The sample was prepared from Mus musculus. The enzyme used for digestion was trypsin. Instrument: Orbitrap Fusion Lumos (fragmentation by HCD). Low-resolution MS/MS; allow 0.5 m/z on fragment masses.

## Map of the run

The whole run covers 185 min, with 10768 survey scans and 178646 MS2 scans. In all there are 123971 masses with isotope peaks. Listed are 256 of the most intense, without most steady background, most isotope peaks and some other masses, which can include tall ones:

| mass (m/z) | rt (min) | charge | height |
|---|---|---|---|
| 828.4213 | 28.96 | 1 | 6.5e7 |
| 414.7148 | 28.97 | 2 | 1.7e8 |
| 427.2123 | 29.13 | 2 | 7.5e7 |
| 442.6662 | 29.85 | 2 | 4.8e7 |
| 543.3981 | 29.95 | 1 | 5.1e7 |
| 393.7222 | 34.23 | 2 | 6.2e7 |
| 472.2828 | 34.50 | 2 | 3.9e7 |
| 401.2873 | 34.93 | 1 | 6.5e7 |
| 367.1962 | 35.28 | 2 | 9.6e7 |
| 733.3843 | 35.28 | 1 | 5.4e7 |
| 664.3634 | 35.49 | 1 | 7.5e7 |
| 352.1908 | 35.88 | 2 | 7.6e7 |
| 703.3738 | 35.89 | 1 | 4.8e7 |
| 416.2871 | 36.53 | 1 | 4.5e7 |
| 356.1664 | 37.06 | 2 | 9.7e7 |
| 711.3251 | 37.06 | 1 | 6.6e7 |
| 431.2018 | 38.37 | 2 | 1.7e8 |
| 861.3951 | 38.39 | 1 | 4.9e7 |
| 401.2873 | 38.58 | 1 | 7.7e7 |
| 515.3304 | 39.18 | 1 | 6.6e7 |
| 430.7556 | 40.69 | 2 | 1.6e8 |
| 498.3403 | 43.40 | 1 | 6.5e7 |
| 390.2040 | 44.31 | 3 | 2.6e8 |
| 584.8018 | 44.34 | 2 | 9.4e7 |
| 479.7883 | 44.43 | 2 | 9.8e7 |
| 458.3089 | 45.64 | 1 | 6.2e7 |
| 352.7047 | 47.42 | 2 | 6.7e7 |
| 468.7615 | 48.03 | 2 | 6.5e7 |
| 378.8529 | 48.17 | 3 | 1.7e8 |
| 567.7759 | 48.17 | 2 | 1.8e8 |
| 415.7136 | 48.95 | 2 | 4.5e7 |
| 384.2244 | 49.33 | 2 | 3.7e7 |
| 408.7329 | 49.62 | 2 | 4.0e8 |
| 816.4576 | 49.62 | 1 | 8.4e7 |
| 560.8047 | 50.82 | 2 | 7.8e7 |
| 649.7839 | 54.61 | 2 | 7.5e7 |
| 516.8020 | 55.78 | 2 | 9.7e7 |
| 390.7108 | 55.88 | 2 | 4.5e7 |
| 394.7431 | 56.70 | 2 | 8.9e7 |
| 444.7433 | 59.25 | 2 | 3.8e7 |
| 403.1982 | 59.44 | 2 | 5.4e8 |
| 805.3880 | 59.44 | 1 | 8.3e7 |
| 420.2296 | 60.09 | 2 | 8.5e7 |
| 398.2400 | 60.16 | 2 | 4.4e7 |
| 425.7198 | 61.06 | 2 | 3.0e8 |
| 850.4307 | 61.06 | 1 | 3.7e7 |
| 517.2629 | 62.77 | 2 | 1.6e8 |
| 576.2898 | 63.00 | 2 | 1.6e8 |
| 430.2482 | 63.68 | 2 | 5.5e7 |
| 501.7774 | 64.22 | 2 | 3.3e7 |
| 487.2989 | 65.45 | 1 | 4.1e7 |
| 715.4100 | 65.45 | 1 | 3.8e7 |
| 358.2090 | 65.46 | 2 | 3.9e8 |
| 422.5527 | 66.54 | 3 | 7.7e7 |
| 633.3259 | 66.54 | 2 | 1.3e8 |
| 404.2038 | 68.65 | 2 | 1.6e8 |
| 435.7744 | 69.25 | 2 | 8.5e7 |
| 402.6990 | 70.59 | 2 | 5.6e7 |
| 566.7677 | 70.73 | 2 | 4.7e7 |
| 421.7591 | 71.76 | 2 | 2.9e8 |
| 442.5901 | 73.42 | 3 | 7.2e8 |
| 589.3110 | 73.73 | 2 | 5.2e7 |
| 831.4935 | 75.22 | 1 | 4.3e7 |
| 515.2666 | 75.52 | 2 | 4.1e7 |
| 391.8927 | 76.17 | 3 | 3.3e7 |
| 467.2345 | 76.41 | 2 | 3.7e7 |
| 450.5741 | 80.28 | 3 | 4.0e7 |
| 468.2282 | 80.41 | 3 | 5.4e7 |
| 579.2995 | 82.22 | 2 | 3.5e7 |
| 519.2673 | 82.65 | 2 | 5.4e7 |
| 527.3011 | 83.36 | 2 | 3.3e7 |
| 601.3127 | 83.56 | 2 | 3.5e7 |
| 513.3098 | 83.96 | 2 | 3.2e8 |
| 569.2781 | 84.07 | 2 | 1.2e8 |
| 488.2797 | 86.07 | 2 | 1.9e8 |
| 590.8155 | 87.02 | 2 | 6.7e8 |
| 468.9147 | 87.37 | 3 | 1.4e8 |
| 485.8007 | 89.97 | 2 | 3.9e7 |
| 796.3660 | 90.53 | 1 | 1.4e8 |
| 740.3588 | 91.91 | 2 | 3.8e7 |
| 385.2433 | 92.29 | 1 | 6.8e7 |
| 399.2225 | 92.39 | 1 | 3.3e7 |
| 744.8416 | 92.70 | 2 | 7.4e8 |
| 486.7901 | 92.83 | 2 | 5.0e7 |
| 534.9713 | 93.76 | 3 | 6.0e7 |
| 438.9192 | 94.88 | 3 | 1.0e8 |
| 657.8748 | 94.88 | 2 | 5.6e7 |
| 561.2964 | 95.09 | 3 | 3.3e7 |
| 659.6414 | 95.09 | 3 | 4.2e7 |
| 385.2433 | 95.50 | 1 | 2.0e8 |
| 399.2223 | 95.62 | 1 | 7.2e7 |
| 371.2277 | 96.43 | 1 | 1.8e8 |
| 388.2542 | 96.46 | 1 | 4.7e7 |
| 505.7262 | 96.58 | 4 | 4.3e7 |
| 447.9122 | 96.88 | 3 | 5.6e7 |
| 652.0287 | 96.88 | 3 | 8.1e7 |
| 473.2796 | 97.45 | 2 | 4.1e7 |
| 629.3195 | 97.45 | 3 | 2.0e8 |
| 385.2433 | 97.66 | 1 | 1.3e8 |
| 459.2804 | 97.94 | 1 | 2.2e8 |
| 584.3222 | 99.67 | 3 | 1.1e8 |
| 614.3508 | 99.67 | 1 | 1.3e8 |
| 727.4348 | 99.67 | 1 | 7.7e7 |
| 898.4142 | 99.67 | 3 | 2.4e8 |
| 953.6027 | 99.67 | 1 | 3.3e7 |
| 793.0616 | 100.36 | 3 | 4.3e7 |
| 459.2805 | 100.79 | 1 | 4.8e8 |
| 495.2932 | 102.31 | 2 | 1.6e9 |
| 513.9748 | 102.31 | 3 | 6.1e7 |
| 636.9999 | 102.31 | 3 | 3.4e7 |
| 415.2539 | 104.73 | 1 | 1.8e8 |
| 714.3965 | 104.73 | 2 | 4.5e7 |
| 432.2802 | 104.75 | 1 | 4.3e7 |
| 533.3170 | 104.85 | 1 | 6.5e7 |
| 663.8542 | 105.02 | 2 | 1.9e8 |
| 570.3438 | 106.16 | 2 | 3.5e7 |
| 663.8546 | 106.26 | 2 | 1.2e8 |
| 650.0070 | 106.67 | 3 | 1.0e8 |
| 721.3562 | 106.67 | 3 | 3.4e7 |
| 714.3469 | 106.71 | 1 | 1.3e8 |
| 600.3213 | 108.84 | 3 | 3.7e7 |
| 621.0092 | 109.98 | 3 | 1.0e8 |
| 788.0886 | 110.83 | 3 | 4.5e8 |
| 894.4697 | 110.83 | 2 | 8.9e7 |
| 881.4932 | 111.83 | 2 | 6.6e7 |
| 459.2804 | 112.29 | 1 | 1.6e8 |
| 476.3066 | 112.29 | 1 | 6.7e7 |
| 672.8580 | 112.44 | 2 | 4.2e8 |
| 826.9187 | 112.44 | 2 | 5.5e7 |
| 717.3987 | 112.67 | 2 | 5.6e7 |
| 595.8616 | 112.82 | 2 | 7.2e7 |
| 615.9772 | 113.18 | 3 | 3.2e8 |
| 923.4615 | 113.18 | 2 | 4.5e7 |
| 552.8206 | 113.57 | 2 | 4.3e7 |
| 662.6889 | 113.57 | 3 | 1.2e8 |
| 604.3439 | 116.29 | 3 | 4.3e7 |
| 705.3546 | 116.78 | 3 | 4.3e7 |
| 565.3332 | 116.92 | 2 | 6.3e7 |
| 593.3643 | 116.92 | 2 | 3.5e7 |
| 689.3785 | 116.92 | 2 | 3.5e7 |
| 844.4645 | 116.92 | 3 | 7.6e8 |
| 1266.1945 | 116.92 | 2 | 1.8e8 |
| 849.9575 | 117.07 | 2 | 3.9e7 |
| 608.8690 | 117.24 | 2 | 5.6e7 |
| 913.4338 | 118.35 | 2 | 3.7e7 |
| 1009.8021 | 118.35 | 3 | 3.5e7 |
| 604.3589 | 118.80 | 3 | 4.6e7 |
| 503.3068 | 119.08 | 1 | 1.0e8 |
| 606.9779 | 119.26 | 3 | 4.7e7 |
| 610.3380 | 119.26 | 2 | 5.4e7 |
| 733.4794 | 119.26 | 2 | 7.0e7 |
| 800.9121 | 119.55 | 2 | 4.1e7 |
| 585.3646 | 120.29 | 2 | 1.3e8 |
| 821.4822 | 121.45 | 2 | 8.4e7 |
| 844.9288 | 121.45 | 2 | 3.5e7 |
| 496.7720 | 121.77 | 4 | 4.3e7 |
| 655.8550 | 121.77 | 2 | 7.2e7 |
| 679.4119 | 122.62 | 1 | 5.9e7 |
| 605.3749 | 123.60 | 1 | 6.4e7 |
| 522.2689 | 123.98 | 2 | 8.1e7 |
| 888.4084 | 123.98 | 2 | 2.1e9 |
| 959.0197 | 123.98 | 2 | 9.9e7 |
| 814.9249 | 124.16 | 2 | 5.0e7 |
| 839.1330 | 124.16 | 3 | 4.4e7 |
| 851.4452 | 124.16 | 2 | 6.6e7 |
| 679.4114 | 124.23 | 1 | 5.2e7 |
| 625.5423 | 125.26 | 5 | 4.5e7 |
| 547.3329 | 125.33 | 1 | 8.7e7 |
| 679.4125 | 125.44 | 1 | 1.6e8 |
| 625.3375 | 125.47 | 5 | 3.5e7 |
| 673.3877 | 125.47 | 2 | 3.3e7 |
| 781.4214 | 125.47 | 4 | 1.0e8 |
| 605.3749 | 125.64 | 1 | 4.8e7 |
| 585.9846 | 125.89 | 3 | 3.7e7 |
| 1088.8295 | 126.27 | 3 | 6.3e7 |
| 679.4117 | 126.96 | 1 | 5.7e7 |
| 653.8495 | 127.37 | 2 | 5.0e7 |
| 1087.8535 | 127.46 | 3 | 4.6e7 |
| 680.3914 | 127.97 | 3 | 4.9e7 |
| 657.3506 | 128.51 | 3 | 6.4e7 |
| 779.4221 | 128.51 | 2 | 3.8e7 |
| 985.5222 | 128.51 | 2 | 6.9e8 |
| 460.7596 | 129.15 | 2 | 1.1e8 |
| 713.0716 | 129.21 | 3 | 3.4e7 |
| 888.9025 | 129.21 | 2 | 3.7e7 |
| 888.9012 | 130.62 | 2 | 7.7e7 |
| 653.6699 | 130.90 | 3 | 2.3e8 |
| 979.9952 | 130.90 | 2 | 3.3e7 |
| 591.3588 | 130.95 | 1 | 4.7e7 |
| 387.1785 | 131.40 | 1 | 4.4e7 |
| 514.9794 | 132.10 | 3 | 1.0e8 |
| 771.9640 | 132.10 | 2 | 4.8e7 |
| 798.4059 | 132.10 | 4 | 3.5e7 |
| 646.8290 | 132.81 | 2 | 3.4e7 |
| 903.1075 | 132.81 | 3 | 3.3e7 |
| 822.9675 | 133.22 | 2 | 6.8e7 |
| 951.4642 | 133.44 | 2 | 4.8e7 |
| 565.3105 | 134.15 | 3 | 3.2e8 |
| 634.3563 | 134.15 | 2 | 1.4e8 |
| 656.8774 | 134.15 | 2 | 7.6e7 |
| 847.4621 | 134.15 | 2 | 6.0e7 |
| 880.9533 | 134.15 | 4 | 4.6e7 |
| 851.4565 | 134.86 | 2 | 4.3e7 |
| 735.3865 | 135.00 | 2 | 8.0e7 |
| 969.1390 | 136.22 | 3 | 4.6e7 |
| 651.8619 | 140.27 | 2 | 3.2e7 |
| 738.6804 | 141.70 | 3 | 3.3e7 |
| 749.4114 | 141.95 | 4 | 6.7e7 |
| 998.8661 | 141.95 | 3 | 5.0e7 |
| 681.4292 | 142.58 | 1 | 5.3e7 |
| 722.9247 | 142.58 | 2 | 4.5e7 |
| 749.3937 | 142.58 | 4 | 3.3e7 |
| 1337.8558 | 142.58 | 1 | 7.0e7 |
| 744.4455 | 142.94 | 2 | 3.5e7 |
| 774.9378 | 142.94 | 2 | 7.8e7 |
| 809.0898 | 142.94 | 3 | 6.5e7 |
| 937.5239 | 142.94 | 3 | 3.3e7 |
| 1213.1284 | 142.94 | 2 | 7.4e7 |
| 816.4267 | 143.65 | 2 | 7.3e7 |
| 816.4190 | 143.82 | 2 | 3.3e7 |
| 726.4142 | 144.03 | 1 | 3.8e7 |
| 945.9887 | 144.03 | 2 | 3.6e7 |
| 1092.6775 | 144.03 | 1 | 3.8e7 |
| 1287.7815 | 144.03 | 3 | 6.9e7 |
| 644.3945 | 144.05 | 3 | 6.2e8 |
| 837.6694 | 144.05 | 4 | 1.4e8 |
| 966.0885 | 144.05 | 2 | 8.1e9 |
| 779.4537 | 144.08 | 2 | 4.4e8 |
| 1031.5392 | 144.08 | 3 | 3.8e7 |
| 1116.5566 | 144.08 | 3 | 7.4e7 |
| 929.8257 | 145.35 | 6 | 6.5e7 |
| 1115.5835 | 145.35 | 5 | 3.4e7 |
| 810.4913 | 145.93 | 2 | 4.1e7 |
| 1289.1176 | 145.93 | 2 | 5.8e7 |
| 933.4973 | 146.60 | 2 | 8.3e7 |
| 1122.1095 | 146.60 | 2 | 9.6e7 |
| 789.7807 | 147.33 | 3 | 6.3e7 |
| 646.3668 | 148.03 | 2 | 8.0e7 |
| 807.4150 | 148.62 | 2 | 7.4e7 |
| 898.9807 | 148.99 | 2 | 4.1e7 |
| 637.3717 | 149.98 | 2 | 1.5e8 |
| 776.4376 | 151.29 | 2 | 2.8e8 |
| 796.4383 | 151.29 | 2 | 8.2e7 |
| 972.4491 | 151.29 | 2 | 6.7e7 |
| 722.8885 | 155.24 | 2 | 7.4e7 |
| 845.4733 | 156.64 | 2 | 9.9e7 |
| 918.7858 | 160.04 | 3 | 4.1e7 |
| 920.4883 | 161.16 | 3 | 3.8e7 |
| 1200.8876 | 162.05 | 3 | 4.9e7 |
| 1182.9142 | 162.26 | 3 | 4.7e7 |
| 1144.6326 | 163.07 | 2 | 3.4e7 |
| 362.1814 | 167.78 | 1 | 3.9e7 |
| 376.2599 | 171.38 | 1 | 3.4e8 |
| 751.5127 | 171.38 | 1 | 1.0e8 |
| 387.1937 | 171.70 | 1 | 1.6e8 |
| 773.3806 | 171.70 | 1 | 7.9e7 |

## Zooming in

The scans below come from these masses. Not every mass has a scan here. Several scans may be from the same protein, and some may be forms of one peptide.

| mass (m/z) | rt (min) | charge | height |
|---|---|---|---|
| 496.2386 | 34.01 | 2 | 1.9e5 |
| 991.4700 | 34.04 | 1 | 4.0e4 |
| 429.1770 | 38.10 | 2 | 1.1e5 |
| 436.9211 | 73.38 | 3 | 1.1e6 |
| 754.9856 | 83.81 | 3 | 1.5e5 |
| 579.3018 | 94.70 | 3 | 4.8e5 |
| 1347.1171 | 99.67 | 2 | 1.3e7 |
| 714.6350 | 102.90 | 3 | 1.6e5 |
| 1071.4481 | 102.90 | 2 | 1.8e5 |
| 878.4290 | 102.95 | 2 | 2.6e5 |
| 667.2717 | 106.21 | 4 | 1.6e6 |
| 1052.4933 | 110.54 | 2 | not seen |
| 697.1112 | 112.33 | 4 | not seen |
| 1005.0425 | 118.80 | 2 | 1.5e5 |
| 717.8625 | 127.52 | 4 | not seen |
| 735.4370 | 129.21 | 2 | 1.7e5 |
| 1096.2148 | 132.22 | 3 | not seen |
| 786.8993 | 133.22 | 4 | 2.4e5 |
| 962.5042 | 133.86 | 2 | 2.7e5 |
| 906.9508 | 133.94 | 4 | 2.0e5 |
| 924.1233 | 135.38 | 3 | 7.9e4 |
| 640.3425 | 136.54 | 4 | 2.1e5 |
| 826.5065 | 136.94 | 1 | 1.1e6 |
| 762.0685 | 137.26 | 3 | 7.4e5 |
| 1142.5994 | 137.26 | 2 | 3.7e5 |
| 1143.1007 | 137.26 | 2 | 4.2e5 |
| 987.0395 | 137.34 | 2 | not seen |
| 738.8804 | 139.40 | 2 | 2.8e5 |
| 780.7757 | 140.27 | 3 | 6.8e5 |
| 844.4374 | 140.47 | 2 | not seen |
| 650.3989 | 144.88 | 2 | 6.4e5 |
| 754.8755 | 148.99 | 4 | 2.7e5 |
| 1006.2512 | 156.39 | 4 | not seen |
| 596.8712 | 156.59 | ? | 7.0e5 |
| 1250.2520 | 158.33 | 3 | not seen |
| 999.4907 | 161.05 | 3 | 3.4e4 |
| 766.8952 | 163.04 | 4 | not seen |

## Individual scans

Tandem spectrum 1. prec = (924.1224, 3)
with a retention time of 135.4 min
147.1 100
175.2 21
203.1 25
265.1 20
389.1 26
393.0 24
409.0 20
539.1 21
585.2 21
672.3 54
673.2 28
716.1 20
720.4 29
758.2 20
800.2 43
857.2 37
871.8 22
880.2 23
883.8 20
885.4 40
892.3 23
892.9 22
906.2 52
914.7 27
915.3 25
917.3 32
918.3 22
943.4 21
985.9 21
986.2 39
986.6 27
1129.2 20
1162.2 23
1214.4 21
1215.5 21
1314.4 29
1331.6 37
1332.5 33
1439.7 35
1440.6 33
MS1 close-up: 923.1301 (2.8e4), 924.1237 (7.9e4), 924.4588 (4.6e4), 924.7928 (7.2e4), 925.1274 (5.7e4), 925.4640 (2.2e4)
Peptide: EKLGDQDVWM(ox)LPQVEWQPGETLR, probability 90%
Identified fragments: 672.3 -> y6+; 800.2 -> y7+; 885.4 -> b8+; 1331.6 -> b11+; 1439.7 -> y12+; 1440.6 -> y12+ isotope; 1332.5 -> b11+ isotope; 720.4 -> y12++; 673.2 -> y6+ isotope; 986.6 -> y8+; 389.1 -> y3+; 892.9 -> b15++; 985.9 -> b16++; 175.2 -> y1+; 943.4 -> y15++; 1214.4 -> y10+; 883.8 -> b15-H2O++; 758.2 -> a7+

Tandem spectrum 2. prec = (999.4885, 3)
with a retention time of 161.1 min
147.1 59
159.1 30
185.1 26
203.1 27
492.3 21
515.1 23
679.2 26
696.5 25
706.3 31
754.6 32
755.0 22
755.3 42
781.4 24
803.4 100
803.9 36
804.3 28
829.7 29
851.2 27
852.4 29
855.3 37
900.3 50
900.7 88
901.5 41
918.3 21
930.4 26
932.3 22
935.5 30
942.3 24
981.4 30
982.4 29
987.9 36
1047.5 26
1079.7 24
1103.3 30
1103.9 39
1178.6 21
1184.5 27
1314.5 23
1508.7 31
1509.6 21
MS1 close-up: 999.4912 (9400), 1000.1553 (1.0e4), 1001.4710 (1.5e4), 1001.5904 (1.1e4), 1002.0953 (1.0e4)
Peptide: DNWVYWAM(ox)LPPPPPPLSSPVAGSEQSR with an M+2 precursor, probability 90%
Identified fragments: 803.4 -> y16++; 900.7 -> y18++; 755.3 -> y15++; 1508.7 -> y15+; 706.3 -> y14++; 935.5 -> b7+; 159.1 -> W immonium; 852.4 -> y17++; 930.4 -> y9+; 1314.5 -> y13+; 515.1 -> b4+; 1509.6 -> y15+ isotope; 1178.6 -> b9-NH3+; 918.3 -> b7-NH3+

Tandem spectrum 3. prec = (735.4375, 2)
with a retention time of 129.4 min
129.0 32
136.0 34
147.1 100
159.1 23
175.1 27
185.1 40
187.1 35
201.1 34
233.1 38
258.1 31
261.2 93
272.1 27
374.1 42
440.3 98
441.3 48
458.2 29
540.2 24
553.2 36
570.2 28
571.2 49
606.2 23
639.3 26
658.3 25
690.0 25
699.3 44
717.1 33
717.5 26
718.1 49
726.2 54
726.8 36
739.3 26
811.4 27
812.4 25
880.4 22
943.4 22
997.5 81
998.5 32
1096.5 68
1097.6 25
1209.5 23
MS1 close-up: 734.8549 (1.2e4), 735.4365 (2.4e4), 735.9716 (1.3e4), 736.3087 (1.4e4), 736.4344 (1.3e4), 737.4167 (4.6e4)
Peptide: IFIVSVEELPPVK, probability 99%
Identified fragments: 147.1 -> y1+; 440.3 -> y4+; 261.2 -> b2+; 997.5 -> y9+; 1096.5 -> y10+; 726.2 -> prec-H2O++; 374.1 -> b3+; 233.1 -> a2+; 553.2 -> y5+; 998.5 -> y9+ isotope; 129.0 -> y1-H2O+; 811.4 -> y7+; 1097.6 -> y10+ isotope; 1209.5 -> y11+

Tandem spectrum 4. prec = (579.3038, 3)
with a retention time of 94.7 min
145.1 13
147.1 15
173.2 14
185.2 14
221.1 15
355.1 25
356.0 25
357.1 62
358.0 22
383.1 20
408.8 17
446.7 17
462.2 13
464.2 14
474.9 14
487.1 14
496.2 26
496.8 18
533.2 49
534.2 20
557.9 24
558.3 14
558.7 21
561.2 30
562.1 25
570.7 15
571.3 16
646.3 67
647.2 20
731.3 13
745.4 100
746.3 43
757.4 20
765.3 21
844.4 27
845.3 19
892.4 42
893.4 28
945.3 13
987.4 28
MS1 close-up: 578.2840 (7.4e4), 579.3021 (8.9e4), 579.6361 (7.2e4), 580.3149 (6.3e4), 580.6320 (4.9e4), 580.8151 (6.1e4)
Peptide: LDKETTGVM(ox)VLAWEK, probability 99%
Identified fragments: 745.4 -> y6+; 646.3 -> y5+; 357.1 -> b3+; 533.2 -> y4+; 746.3 -> y6+ isotope; 892.4 -> y7+; 893.4 -> y7+ isotope; 844.4 -> b8+; 496.2 -> y8++ or b9++; 358.0 -> b3+ isotope; 534.2 -> y4+ isotope; 647.2 -> y5+ isotope; 845.3 -> b8+ isotope; 446.7 -> y7++; 147.1 -> y1+; 487.1 -> b9-H2O++ or y8-H2O++; 462.2 -> y3+; 731.3 -> b13++

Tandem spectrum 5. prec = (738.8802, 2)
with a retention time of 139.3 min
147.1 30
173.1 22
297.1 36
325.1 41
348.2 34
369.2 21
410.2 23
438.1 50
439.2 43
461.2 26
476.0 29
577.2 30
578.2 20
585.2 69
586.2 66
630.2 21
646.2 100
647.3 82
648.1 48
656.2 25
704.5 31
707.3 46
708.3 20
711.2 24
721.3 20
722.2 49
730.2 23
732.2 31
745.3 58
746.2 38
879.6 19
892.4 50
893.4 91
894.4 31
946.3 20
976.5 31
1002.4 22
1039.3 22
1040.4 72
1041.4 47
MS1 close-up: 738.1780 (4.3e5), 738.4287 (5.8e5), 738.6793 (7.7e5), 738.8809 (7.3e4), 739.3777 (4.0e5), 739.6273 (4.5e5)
Peptide: (pyro)-QNVIM(ox)FVGLQGSGK, probability 99%
Identified fragments: 646.2 -> y7+; 585.2 -> b5+; 745.3 -> y8+; 438.1 -> b4+; 892.4 -> y9+; 325.1 -> b3+; 297.1 -> a3+; 348.2 -> y4+; 732.2 -> b6+; 147.1 -> y1+; 577.2 -> y11++; 476.0 -> y5+; 410.2 -> a4+; 1039.3 -> y10+

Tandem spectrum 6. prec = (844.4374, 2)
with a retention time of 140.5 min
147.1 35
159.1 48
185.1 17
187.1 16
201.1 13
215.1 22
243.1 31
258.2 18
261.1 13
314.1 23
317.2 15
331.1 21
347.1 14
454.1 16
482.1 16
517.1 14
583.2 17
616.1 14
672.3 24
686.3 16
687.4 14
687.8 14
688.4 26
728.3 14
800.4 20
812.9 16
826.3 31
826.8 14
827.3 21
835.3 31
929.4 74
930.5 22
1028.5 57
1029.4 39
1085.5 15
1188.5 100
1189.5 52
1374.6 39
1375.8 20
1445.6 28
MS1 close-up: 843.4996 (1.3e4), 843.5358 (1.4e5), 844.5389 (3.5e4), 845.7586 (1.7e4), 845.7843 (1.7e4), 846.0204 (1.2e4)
Peptide: ELAWC(cam)VEQLELGLK, probability 99%
Identified fragments: 1188.5 -> y10+; 929.4 -> y8+; 1028.5 -> y9+; 1189.5 -> y10+ isotope; 159.1 -> W immonium; 1374.6 -> y11+; 1029.4 -> y9+ isotope; 147.1 -> y1+; 835.3 -> prec-H2O++; 243.1 -> b2+; 1445.6 -> y12+; 688.4 -> y11++; 672.3 -> y6+; 314.1 -> b3+; 215.1 -> a2+; 930.5 -> y8+ isotope; 1375.8 -> y11+ isotope; 800.4 -> y7+; 482.1 -> b4-H2O+; 317.2 -> y3+

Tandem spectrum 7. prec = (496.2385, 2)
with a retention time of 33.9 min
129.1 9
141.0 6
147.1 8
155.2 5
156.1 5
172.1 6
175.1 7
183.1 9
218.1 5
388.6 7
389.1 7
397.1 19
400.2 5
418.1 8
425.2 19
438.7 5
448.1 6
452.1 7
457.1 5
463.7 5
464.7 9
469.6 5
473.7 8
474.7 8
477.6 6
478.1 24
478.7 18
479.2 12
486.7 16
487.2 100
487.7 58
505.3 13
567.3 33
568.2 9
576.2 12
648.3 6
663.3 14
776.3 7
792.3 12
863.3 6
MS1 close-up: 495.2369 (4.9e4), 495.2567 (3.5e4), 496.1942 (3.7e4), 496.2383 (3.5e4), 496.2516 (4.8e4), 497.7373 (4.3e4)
Peptide: QAESASEAAK, probability 99%
Identified fragments: 397.1 -> y8++; 663.3 -> y7+; 505.3 -> y5+; 792.3 -> y8+; 576.2 -> y6+; 183.1 -> b2-NH3+; 129.1 -> y1-H2O+; 147.1 -> y1+; 418.1 -> y4+; 863.3 -> y9+; 172.1 -> a2+; 400.2 -> y4-H2O+; 218.1 -> y2+

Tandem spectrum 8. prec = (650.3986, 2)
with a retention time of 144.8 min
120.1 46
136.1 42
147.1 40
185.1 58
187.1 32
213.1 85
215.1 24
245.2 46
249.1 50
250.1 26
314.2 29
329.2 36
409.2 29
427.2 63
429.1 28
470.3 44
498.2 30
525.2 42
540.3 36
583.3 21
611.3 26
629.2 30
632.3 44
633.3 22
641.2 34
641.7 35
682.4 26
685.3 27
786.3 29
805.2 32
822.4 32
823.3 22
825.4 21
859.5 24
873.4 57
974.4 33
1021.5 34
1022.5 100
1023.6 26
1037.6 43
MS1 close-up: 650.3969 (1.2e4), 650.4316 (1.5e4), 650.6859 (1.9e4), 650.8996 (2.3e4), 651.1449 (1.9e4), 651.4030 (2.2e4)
Peptide: LVTLISQQATLL, probability 85% or other, probability 15%
Identified fragments: 213.1 -> b2+; 427.2 -> b4+; 185.1 -> a2+; 873.4 -> y8+; 245.2 -> y2+; 1037.6 -> b10-H2O+; 540.3 -> b5+; 641.7 -> prec-H2O++; 314.2 -> b3+; 409.2 -> b4-H2O+

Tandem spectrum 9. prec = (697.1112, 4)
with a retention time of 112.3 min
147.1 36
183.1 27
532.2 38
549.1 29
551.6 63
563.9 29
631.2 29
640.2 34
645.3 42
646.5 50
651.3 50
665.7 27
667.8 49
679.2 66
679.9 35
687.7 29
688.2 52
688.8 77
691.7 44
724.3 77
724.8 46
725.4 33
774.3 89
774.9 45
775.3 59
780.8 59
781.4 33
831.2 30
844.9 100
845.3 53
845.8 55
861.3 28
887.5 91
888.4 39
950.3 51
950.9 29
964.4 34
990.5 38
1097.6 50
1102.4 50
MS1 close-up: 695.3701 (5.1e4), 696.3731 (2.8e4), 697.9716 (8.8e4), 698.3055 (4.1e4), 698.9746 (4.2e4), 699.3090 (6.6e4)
Peptide: SNQTNHKPSPDQIIQPLLELDQNR, probability 90%
Identified fragments: 844.9 -> b15++; 887.5 -> y7+; 774.3 -> y6+; 724.3 -> b13++; 780.8 -> b14++; 950.3 -> b17++; 1097.6 -> y9+; 667.8 -> b12++; 645.3 -> y5+; 888.4 -> y7+ isotope; 532.2 -> y4+; 563.9 -> b15+++; 549.1 -> y9++; 665.7 -> b18-H2O+++ or b18-NH3+++

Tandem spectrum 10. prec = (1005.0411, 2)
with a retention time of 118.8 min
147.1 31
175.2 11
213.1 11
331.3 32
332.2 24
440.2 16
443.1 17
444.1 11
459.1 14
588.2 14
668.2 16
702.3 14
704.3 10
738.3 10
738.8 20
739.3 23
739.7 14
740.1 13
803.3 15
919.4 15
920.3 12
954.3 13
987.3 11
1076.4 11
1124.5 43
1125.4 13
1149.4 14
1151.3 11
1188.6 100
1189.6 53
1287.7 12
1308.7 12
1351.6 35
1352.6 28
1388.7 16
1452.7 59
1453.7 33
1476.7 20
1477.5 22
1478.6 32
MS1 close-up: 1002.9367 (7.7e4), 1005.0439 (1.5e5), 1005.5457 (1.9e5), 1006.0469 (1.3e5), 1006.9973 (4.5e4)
Peptide: AIATTVTYPM(ox)QTVQSILR, probability 60% or other, probability 40%
Identified fragments: 1188.6 -> y10+; 1452.7 -> y12+; 1189.6 -> y10+ isotope; 1351.6 -> y11+; 1453.7 -> y12+ isotope; 1352.6 -> y11+ isotope; 440.2 -> b5-H2O+; 803.3 -> b8-H2O+; 175.2 -> y1+

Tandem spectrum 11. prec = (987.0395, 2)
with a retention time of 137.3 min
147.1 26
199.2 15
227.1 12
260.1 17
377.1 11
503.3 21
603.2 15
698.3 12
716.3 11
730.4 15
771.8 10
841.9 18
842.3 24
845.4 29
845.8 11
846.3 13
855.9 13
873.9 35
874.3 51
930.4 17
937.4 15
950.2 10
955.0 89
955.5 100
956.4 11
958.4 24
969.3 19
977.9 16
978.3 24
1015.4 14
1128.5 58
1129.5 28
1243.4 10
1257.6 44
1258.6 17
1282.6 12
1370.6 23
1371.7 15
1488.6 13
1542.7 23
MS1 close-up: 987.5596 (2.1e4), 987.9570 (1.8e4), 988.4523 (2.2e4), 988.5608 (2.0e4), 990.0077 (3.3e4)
Peptide: LLGM(ox)GDIEGLIDKVNELK, probability 99%
Identified fragments: 1128.5 -> y10+ or b11+; 1257.6 -> y11+; 873.9 -> y16++; 845.4 -> b8+ or y7+; 147.1 -> y1+; 958.4 -> y8+; 1542.7 -> y14+; 1370.6 -> y12+; 503.3 -> y4+; 260.1 -> y2+; 930.4 -> y17++; 1258.6 -> y11+ isotope; 977.9 -> prec-H2O++; 603.2 -> b6+; 730.4 -> y6+; 199.2 -> a2+; 1015.4 -> b10+; 227.1 -> b2+; 698.3 -> b7-H2O+; 716.3 -> b7+; 771.8 -> y14++; 1243.4 -> b12+

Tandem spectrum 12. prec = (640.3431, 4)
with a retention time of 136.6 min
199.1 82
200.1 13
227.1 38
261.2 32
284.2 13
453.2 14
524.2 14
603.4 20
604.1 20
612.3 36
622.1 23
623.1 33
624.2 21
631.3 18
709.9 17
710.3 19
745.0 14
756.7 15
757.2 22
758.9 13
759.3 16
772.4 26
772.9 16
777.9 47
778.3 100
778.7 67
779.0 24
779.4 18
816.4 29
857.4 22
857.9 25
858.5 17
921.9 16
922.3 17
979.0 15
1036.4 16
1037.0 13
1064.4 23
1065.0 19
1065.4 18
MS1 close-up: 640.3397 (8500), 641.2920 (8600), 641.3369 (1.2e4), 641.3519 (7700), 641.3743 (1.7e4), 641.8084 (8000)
Compared with scan 11, this peptide measures about 585.28 Da heavier. Recurring here: scan 11's b2+ and b6+. Shifted by that mass, divided by the ion's charge: scan 11's y14++ to 1064.4 (y19++ here).
Peptide: LLGM(ox)GDIEGLIDKVNELKLDDNK, probability 90%
Identified fragments: 778.3 -> y21+++; 199.1 -> a2+; 227.1 -> b2+; 261.2 -> y2+; 772.4 -> y13++; 1064.4 -> y19++; 857.4 -> y15++ or b16++; 604.1 -> y5+; 603.4 -> b6+; 710.3 -> y19+++; 922.3 -> y16++; 1036.4 -> y18++; 759.3 -> y20+++; 979.0 -> y17++; 284.2 -> b3+

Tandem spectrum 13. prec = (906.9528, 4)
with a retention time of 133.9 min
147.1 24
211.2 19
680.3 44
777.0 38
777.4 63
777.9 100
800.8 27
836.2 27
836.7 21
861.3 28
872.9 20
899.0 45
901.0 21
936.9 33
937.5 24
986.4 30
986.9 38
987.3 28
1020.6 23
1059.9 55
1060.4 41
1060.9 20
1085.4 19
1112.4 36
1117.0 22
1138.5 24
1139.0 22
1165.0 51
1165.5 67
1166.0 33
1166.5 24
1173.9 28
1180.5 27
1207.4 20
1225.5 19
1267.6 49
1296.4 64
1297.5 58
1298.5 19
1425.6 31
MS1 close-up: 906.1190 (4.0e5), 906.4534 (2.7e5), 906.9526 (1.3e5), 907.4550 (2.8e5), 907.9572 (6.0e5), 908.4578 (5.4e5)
Peptide: SDLFFHDYSIAPLFVQENYLHVKPVAAGGDM(ox)K, probability 90%
Identified fragments: 1165.5 -> y21++; 1296.4 -> b11+; 777.4 -> y21+++; 1297.5 -> b11+ isotope; 1059.9 -> y19++; 986.9 -> y18++; 1112.4 -> b9+; 936.9 -> y17++; 861.3 -> y9+; 800.8 -> y22+++; 147.1 -> y1+; 1117.0 -> y20++; 872.9 -> y16++; 1207.4 -> b10-H2O+ or y12-H2O+; 1225.5 -> y12+ or b10+

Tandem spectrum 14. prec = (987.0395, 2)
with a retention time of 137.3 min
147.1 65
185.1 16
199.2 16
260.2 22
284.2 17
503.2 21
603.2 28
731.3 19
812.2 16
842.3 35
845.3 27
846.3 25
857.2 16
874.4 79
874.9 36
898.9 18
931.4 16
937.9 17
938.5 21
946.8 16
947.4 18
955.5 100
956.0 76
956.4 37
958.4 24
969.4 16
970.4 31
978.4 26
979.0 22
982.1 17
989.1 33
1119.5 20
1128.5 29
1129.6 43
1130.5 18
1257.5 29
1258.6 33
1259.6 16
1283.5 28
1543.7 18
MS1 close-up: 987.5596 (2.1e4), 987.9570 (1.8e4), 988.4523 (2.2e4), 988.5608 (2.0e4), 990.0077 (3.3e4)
The same precursor as scan 11 and at about the same time. The peaks in common include that scan's b6+, y1+, y2+, y4+, y8+ and y11+.
Peptide: LLGM(ox)GDIEGLIDKVNELK, probability 99%
Identified fragments: 874.4 -> y16++ or a9+; 147.1 -> y1+; 1128.5 -> b11+ or y10+; 1257.5 -> y11+; 603.2 -> b6+; 845.3 -> b8+ or y7+; 958.4 -> y8+; 260.2 -> y2+; 503.2 -> y4+; 284.2 -> b3+; 199.2 -> a2+

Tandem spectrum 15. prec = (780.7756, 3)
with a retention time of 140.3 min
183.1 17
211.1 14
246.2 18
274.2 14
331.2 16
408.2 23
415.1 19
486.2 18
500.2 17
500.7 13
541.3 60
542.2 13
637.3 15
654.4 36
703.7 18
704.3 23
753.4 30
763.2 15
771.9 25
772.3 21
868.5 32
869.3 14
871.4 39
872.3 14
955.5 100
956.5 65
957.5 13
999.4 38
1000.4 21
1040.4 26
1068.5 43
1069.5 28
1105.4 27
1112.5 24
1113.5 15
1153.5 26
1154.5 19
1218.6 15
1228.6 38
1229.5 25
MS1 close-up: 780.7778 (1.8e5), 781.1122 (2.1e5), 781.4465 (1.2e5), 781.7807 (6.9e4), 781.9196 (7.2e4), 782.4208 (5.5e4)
Peptide: GLPVHGGPGVQLC(cam)ISDVLPILAK, probability 99%
Identified fragments: 955.5 -> y9+; 956.5 -> y9+ isotope; 541.3 -> y5+; 1068.5 -> y10+; 871.4 -> b10+; 999.4 -> b11+; 1228.6 -> y11+; 654.4 -> y6+; 868.5 -> y8+; 753.4 -> y7+; 1069.5 -> y10+ isotope; 1229.5 -> y11+ isotope; 1112.5 -> b12+; 1000.4 -> b11+ isotope; 772.3 -> b9+; 486.2 -> b5-H2O+; 500.2 -> b11++; 331.2 -> y3+; 637.3 -> y6-NH3+ or b13++; 1113.5 -> b12+ isotope; 869.3 -> y8+ isotope; 872.3 -> b10+ isotope; 542.2 -> y5+ isotope

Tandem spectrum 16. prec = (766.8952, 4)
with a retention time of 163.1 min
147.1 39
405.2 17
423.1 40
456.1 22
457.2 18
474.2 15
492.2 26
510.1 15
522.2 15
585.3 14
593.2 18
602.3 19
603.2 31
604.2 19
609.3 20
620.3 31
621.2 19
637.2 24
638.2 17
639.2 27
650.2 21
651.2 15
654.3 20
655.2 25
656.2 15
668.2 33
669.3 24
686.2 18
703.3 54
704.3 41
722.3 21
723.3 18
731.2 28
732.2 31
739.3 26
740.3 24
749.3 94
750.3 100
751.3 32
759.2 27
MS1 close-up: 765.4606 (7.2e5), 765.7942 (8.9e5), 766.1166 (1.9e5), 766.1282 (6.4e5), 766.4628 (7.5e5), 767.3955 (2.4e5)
Peptide: unknown

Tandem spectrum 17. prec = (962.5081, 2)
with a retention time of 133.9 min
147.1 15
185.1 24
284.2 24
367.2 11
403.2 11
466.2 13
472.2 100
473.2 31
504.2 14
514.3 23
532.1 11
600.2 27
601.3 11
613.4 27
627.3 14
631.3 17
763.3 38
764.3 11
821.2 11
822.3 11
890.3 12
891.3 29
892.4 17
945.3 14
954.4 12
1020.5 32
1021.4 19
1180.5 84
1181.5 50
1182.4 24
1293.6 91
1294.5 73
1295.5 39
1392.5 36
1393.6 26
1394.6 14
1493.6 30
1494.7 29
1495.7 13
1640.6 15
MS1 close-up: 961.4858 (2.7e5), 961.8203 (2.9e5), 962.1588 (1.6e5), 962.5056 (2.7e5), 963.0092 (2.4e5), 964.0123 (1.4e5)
Peptide: LAVFTVLC(cam)EQYQPSLR, probability 99%
Identified fragments: 472.2 -> y4+; 1293.6 -> y10+; 1180.5 -> y9+; 1294.5 -> y10+ isotope; 1181.5 -> y9+ isotope; 763.3 -> y6+; 1392.5 -> y11+; 1020.5 -> y8+; 473.2 -> y4+ isotope; 1493.6 -> y12+; 1494.7 -> y12+ isotope; 891.3 -> y7+; 613.4 -> b6-H2O+; 600.2 -> y5+; 1393.6 -> y11+ isotope; 284.2 -> b3+; 185.1 -> b2+; 514.3 -> b5-H2O+; 1021.4 -> y8+ isotope; 631.3 -> b6+; 892.4 -> y7+ isotope; 1640.6 -> y13+; 954.4 -> prec-NH3++; 821.2 -> y13++; 601.3 -> y5+ isotope; 532.1 -> b5+; 403.2 -> a4+; 764.3 -> y6+ isotope

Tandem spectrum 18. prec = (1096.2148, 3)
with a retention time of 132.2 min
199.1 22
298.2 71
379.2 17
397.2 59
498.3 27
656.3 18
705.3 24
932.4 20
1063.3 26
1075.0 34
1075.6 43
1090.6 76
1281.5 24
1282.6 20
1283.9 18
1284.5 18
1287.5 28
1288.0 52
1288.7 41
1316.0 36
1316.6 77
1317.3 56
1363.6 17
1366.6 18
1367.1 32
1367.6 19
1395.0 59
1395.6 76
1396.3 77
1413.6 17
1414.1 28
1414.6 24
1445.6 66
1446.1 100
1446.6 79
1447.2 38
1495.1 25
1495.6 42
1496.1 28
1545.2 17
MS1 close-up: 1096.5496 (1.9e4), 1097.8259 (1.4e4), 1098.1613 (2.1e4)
Peptide: TPVVTGTGPNFSLGELQGHLAYDLNPASAGM(ox)R, probability 90%
Identified fragments: 1446.1 -> y28++; 1316.6 -> y25++; 1090.6 -> prec-H2O+++; 1395.6 -> y27++; 298.2 -> b3+; 397.2 -> b4+; 1288.0 -> y24++; 1495.6 -> y29++; 1367.1 -> y26++; 498.3 -> b5+; 1281.5 -> y12+; 705.3 -> y7+; 199.1 -> b2+; 1282.6 -> y12+ isotope; 932.4 -> y9+; 656.3 -> b7+; 1545.2 -> y30++; 379.2 -> y3+

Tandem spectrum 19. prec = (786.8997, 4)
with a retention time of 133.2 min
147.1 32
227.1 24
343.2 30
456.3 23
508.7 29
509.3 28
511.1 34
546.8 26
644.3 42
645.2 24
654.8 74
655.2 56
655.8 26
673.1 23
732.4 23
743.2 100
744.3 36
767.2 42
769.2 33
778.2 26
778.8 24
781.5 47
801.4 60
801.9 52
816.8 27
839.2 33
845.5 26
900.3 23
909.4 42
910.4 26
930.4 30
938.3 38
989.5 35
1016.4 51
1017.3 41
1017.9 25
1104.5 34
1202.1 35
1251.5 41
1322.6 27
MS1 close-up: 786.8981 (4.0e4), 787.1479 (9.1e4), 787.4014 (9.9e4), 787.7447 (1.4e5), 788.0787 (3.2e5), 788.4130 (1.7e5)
Peptide: NRFPEVPEAAC(cam)QLVSLEGLSLYHNC(cam)LK, probability 90%
Identified fragments: 743.2 -> b6+; 801.4 -> y21+++; 644.3 -> b5+; 909.4 -> b24+++; 767.2 -> y13++; 1251.5 -> y22++; 744.3 -> b6+ isotope; 1202.1 -> y21++; 769.2 -> y20+++; 147.1 -> y1+; 930.4 -> y7-NH3+; 816.8 -> y14++; 1017.9 -> y17++

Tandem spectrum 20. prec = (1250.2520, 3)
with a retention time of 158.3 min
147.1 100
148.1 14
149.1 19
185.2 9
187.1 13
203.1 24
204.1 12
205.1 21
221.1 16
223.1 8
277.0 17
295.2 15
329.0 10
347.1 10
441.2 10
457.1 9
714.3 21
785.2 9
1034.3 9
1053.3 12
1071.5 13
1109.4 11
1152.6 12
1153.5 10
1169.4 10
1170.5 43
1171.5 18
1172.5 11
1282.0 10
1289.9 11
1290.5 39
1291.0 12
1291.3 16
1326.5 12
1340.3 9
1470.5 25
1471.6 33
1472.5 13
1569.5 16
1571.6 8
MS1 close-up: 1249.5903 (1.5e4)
Peptide: DGGVQPQFEIVPEDDPQNTIVGSSADAC(cam)YEELLR, probability 60% or other, probability 40%
Identified fragments: 1170.5 -> b11+; 1290.5 -> y23++; 1470.5 -> y13+; 1171.5 -> b11+ isotope; 1569.5 -> y14+; 1071.5 -> b10+; 1291.0 -> b25++; 1326.5 -> y11+; 329.0 -> b4+; 457.1 -> b5+; 785.2 -> y14++; 1034.3 -> b19++

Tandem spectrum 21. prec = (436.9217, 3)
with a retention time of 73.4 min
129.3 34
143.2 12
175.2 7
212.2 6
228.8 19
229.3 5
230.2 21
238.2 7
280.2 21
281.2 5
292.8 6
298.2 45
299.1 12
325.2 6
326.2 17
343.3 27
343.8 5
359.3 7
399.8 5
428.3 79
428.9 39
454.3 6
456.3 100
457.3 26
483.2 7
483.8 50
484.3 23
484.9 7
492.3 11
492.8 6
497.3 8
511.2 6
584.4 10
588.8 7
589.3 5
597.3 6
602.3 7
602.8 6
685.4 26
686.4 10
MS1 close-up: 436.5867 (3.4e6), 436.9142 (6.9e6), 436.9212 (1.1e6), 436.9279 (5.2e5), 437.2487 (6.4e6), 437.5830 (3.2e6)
Peptide: SRVLKQHVGER, probability 99%
Identified fragments: 456.3 -> b4+; 483.8 -> y8++; 343.3 -> b3+; 457.3 -> b4+ isotope; 228.8 -> b4++; 326.2 -> b3-NH3+; 584.4 -> b5+; 175.2 -> y1+; 325.2 -> b3-H2O+; 597.3 -> y5+; 292.8 -> b5++

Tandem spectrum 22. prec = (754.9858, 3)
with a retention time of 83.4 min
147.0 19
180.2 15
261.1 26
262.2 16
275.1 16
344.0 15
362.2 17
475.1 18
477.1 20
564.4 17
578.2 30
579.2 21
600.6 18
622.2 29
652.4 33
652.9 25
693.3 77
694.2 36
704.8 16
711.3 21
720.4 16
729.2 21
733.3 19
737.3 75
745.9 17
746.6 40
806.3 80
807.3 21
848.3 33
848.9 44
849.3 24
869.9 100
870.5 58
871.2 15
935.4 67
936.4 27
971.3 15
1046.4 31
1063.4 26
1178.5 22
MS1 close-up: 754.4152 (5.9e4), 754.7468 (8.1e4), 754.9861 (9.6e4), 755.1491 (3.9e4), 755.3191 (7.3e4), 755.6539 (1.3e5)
Peptide: LM(ox)TIM(diox)DSMNDQELDSTDGAK, probability 85% or other, probability 15%
Identified fragments: 806.3 -> y8+; 693.3 -> y7+; 935.4 -> y9+; 694.2 -> y7+ isotope; 578.2 -> y6+; 936.4 -> y9+ isotope; 261.1 -> b2+; 1063.4 -> y10+; 1178.5 -> y11+; 807.3 -> y8+ isotope; 729.2 -> b12++; 147.0 -> y1+; 600.6 -> b10++; 475.1 -> b4+; 362.2 -> b3+; 720.4 -> b12-H2O++; 275.1 -> y3+; 344.0 -> b3-H2O+; 971.3 -> b8+

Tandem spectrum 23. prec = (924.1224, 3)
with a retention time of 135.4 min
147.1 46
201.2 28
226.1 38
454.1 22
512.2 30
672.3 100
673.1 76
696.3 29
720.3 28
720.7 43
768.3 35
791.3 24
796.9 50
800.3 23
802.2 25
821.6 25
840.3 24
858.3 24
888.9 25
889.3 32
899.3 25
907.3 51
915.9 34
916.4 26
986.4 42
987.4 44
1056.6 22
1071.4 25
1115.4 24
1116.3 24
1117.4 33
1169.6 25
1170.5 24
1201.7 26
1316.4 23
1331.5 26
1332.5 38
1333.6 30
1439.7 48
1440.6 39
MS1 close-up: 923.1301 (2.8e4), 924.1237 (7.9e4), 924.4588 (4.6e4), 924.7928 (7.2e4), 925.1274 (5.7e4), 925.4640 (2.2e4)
The same precursor as scan 1 and at about the same time. Shared peaks include scan 1's b11+, y6+, y7+, y8+, y12+ and y12++.
Peptide: EKLGDQDVWM(ox)LPQVEWQPGETLR, probability 90%
Identified fragments: 672.3 -> y6+; 1439.7 -> y12+; 720.7 -> y12++; 986.4 -> y8+; 1440.6 -> y12+ isotope; 1331.5 -> b11+; 1071.4 -> b9+; 1115.4 -> y9+; 800.3 -> y7+

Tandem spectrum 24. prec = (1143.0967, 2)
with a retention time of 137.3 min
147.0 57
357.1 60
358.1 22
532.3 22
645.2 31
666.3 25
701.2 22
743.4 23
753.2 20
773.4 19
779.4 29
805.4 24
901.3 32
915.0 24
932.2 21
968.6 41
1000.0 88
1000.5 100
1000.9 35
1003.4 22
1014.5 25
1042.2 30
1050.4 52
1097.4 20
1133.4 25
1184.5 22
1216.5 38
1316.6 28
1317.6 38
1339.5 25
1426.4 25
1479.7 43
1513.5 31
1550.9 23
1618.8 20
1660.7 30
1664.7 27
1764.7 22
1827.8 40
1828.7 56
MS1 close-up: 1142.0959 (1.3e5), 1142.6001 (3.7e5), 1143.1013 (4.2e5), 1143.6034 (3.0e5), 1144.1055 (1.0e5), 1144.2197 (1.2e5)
Peptide: ALTPLQEEM(ox)AGLLQQIEVER with an M+1 precursor, probability 99%
Identified fragments: 1000.5 -> y17++; 1050.4 -> y18++; 901.3 -> y7+; 645.2 -> y5+; 1660.7 -> y14+; 1133.4 -> prec-H2O++; 1014.5 -> y8+; 1184.5 -> y10+; 532.3 -> y4+; 753.2 -> b7+; 773.4 -> y6+

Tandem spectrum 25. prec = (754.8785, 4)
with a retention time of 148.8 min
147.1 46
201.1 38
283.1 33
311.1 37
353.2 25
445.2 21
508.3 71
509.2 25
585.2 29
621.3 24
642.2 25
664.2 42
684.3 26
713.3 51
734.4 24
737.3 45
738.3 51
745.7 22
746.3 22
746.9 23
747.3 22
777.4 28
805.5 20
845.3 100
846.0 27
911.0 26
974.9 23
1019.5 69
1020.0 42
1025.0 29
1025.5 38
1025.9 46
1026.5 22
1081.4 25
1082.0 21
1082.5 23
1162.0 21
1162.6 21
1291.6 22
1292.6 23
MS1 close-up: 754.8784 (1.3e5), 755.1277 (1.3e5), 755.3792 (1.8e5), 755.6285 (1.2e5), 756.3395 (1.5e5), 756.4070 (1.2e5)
Peptide: M(ox)YSSPLC(cam)LTQDEFHPFIEALLPHVR, probability 90%
Identified fragments: 508.3 -> y4+; 1025.5 -> y17++; 311.1 -> b2+; 283.1 -> a2+; 509.2 -> y4+ isotope; 1081.4 -> y18++; 621.3 -> y5+; 734.4 -> y6+; 974.9 -> y16++; 1291.6 -> y11+; 1162.0 -> y19++; 805.5 -> y7+

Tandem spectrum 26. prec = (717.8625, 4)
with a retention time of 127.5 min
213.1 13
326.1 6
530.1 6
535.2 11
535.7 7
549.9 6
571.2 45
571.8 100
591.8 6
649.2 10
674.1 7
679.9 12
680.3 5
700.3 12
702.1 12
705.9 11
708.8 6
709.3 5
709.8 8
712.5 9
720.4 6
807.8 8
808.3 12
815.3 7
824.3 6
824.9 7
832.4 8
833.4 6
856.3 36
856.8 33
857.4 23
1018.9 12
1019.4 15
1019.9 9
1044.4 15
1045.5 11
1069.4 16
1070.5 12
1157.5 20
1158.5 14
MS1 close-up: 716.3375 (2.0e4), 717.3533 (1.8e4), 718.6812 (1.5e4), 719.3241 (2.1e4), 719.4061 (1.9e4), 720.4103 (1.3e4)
Peptide: EKLSNFLPDLPGM(ox)IDLPGSHDNSSLR, probability 90%
Identified fragments: 571.2 -> y16+++; 856.3 -> y16++; 1157.5 -> b10+; 1069.4 -> y10+; 1019.4 -> y19++; 1044.4 -> b9+; 1158.5 -> b10+ isotope; 808.3 -> y15++; 1070.5 -> y10+ isotope; 679.9 -> y19+++; 705.9 -> y13++; 1045.5 -> b9+ isotope; 535.2 -> y10++; 649.2 -> y12++; 832.4 -> b7+; 815.3 -> b7-NH3+; 591.8 -> y11++

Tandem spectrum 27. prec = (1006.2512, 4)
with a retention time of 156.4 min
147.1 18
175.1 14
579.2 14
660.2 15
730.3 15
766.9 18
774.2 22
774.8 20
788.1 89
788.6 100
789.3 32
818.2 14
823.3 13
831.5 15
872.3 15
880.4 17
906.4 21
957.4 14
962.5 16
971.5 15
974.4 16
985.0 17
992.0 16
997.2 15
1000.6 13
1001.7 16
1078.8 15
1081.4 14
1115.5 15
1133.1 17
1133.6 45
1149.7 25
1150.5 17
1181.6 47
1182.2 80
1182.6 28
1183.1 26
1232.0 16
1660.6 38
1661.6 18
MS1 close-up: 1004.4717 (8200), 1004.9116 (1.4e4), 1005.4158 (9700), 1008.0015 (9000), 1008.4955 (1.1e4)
Peptide: DC(cam)M(ox)GGIRDPDWLDLPPISSLGM(ox)GVHSLINLPANSTIK, probability 90%
Identified fragments: 788.1 -> y23+++; 1181.6 -> y23++; 1660.6 -> b14+; 774.2 -> b13++; 147.1 -> y1+; 1661.6 -> b14+ isotope; 1133.1 -> y22++; 1001.7 -> prec-H2O++++; 730.3 -> y7+; 660.2 -> b11++; 1115.5 -> b10-H2O+; 957.4 -> y9+

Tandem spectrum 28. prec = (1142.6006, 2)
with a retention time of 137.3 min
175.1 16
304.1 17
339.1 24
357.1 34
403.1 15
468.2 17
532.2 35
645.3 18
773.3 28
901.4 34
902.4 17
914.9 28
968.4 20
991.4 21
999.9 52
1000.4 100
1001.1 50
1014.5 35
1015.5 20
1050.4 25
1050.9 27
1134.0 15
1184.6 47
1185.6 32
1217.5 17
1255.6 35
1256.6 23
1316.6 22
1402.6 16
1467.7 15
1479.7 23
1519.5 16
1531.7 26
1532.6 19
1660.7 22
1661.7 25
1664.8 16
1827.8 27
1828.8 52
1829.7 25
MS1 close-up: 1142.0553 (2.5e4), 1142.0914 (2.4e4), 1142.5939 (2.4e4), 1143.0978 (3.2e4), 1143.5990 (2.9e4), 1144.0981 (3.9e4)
Peptide: ALTPLQEEM(ox)AGLLQQIEVER, probability 99%
Identified fragments: 1000.4 -> y17++; 1184.6 -> y10+; 1255.6 -> y11+; 532.2 -> y4+; 1014.5 -> y8+; 901.4 -> y7+; 1185.6 -> y10+ isotope; 773.3 -> y6+; 1050.9 -> y18++; 1531.7 -> y13+; 1661.7 -> y14+ isotope; 1256.6 -> y11+ isotope; 1660.7 -> y14+; 1015.5 -> y8+ isotope; 1532.6 -> y13+ isotope; 645.3 -> y5+; 468.2 -> a5+; 902.4 -> y7+ isotope; 304.1 -> y2+; 1402.6 -> y12+; 175.1 -> y1+; 403.1 -> y3+

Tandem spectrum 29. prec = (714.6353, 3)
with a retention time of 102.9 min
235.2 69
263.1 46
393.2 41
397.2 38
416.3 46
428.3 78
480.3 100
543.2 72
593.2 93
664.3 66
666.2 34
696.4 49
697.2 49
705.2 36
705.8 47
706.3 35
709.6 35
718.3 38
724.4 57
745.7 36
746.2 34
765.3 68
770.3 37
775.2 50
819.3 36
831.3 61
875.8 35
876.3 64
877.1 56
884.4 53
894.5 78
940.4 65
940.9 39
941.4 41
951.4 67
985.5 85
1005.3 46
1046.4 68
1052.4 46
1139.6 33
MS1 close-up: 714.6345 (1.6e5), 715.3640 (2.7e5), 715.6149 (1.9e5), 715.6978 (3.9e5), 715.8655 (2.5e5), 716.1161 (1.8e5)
Peptide: GYGFC(cam)EYQDQETALSAM(ox)R, probability 90%
Identified fragments: 480.3 -> y4+; 593.2 -> y5+; 894.5 -> y8+; 765.3 -> y7+; 664.3 -> y6+; 775.2 -> b13++; 1005.3 -> b8+; 393.2 -> y3+; 875.8 -> b15++

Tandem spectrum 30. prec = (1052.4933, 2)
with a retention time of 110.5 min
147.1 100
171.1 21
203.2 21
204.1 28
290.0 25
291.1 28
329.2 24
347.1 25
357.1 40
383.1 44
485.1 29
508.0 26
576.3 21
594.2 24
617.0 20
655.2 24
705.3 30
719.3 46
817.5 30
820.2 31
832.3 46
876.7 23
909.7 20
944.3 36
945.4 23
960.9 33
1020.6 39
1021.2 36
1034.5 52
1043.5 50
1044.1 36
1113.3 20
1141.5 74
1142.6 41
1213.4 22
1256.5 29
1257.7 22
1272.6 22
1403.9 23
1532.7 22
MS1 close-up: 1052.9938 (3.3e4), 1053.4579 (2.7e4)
Peptide: YGSYTEM(ox)DPVIIASEGVEK, probability 99%
Identified fragments: 147.1 -> y1+; 1141.5 -> y11+; 1043.5 -> prec-H2O++; 719.3 -> y7+; 832.3 -> y8+; 1142.6 -> y11+ isotope; 357.1 -> y3-H2O+; 820.2 -> a7+; 817.5 -> y15++; 1256.5 -> y12+; 290.0 -> b3-H2O+; 1532.7 -> y14+; 1272.6 -> b11+; 203.2 -> b2-H2O+

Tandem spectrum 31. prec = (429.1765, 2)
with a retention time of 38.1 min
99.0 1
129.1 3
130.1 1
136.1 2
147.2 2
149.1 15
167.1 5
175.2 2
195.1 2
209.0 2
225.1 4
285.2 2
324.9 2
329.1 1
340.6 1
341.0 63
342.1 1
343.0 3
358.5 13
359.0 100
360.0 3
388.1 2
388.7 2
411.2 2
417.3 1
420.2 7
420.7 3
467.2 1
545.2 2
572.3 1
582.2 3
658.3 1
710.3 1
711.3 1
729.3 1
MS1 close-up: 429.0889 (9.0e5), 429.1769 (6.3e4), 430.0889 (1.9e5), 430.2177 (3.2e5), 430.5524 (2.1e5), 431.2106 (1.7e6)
Peptide: none found

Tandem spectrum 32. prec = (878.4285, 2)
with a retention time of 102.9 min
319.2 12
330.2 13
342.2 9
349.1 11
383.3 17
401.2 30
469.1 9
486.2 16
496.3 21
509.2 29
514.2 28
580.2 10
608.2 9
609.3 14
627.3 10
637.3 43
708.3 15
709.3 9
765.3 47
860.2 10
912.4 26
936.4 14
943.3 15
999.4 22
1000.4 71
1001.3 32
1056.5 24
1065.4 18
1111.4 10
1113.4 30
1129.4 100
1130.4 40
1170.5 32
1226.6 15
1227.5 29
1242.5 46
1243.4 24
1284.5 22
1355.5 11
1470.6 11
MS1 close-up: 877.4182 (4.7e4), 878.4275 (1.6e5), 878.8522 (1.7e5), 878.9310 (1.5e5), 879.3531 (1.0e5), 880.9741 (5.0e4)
Peptide: ATLDLIEGSM(ox)TVC(cam)TTK, probability 99%
Identified fragments: 1129.4 -> y10+; 1000.4 -> y9+; 1242.5 -> y11+; 1130.4 -> y10+ isotope; 1001.3 -> y9+ isotope; 401.2 -> b4+; 509.2 -> y4+; 514.2 -> b5+; 1243.4 -> y11+ isotope; 496.3 -> b5-H2O+; 486.2 -> a5+; 943.3 -> y8+; 609.3 -> b6-H2O+; 349.1 -> y3+; 1355.5 -> y12+; 1470.6 -> y13+; 627.3 -> b6+; 1111.4 -> y10-H2O+; 709.3 -> y6+; 608.2 -> y5+

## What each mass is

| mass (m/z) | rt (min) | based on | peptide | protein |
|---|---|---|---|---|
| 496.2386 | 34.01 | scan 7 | QAESASEAAK | Bcap31 |
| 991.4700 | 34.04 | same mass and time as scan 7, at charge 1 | QAESASEAAK | Bcap31 |
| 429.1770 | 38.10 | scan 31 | unknown | - |
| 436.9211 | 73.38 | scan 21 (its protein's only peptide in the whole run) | SRVLKQHVGER | Myo1g (rests on one peptide) |
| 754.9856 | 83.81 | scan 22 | LM(ox)TIM(diox)DSMNDQELDSTDGAK | Srp54 |
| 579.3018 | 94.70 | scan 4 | LDKETTGVM(ox)VLAWEK | Rpusd4 |
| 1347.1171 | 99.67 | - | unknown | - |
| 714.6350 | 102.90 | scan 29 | GYGFC(cam)EYQDQETALSAM(ox)R | Cstf2 (or a close relative) |
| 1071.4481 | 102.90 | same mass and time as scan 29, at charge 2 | GYGFC(cam)EYQDQETALSAM(ox)R | Cstf2 (or a close relative) |
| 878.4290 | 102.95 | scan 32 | ATLDLIEGSM(ox)TVC(cam)TTK | Krr1 |
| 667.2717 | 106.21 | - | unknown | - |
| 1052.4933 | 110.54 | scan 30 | YGSYTEM(ox)DPVIIASEGVEK | Srp54 |
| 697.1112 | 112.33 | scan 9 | SNQTNHKPSPDQIIQPLLELDQNR | Erc1 |
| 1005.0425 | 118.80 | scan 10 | AIATTVTYPM(ox)QTVQSILR (uncertain) | Slc25a17, if the peptide is right |
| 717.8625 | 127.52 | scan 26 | EKLSNFLPDLPGM(ox)IDLPGSHDNSSLR | Med19 |
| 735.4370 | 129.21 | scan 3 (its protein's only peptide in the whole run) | IFIVSVEELPPVK | Obsl1 (rests on one peptide) |
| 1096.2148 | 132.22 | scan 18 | TPVVTGTGPNFSLGELQGHLAYDLNPASAGM(ox)R | Nfic |
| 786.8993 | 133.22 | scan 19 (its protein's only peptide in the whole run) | NRFPEVPEAAC(cam)QLVSLEGLSLYHNC(cam)LK | Lrch4 (rests on one peptide) |
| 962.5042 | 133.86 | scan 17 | LAVFTVLC(cam)EQYQPSLR | Get4 |
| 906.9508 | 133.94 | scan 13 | SDLFFHDYSIAPLFVQENYLHVKPVAAGGDM(ox)K | Rfc1 |
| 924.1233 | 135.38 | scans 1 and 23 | EKLGDQDVWM(ox)LPQVEWQPGETLR | Mrpl46 |
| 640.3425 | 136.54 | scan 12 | LLGM(ox)GDIEGLIDKVNELKLDDNK | a variant or close relative of Srp54 |
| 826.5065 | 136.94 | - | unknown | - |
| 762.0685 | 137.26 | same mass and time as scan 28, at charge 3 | ALTPLQEEM(ox)AGLLQQIEVER | Mrpl46 |
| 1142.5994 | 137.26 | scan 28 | ALTPLQEEM(ox)AGLLQQIEVER | Mrpl46 |
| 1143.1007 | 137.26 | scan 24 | ALTPLQEEM(ox)AGLLQQIEVER with an M+1 precursor | Mrpl46 |
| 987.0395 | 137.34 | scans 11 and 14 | LLGM(ox)GDIEGLIDKVNELK | Srp54 |
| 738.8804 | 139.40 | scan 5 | (pyro)-QNVIM(ox)FVGLQGSGK | Srp54 |
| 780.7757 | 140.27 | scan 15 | GLPVHGGPGVQLC(cam)ISDVLPILAK | Rpusd4 |
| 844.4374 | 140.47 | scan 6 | ELAWC(cam)VEQLELGLK | UPF0488 protein C8orf33 homolog (Q3U6N9) |
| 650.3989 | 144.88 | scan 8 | LVTLISQQATLL | Bcap31 |
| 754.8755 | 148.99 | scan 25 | M(ox)YSSPLC(cam)LTQDEFHPFIEALLPHVR | Nfic |
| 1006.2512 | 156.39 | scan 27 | DC(cam)M(ox)GGIRDPDWLDLPPISSLGM(ox)GVHSLINLPANSTIK | Ubr5 |
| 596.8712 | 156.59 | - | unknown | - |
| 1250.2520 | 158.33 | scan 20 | DGGVQPQFEIVPEDDPQNTIVGSSADAC(cam)YEELLR (uncertain) | Tbrg1, if the peptide is right |
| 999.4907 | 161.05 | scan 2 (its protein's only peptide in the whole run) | DNWVYWAM(ox)LPPPPPPLSSPVAGSEQSR with an M+2 precursor | Nufip1 (rests on one peptide) |
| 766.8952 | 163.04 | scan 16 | unknown | - |

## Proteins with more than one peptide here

- Scans 1, 23, 24 and 28: 2 peptides of Large ribosomal subunit protein mL46 (Mrpl46, Q9EQI8). These scans cover residues 60-79 and 161-183 of its 283 residues.
- Scans 4 and 15: 2 peptides of Pseudouridylate synthase RPUSD4, mitochondrial (Rpusd4, Q9CWX4). These scans cover residues 114-136 and 152-166 of its 377 residues.
- Scans 5, 11, 12, 14, 22 and 30: 5 peptides of Signal recognition particle subunit SRP54 (Srp54, P14576) or of its close relatives.
- Scans 7 and 8: 2 peptides of B-cell receptor-associated protein 31 (Bcap31, Q61335). These scans cover residues 119-130 and 139-148 of its 245 residues.
- Scans 18 and 25: 2 peptides of Nuclear factor 1 C-type (Nfic, P70255). These scans cover residues 1-25 and 237-268 of its 439 residues.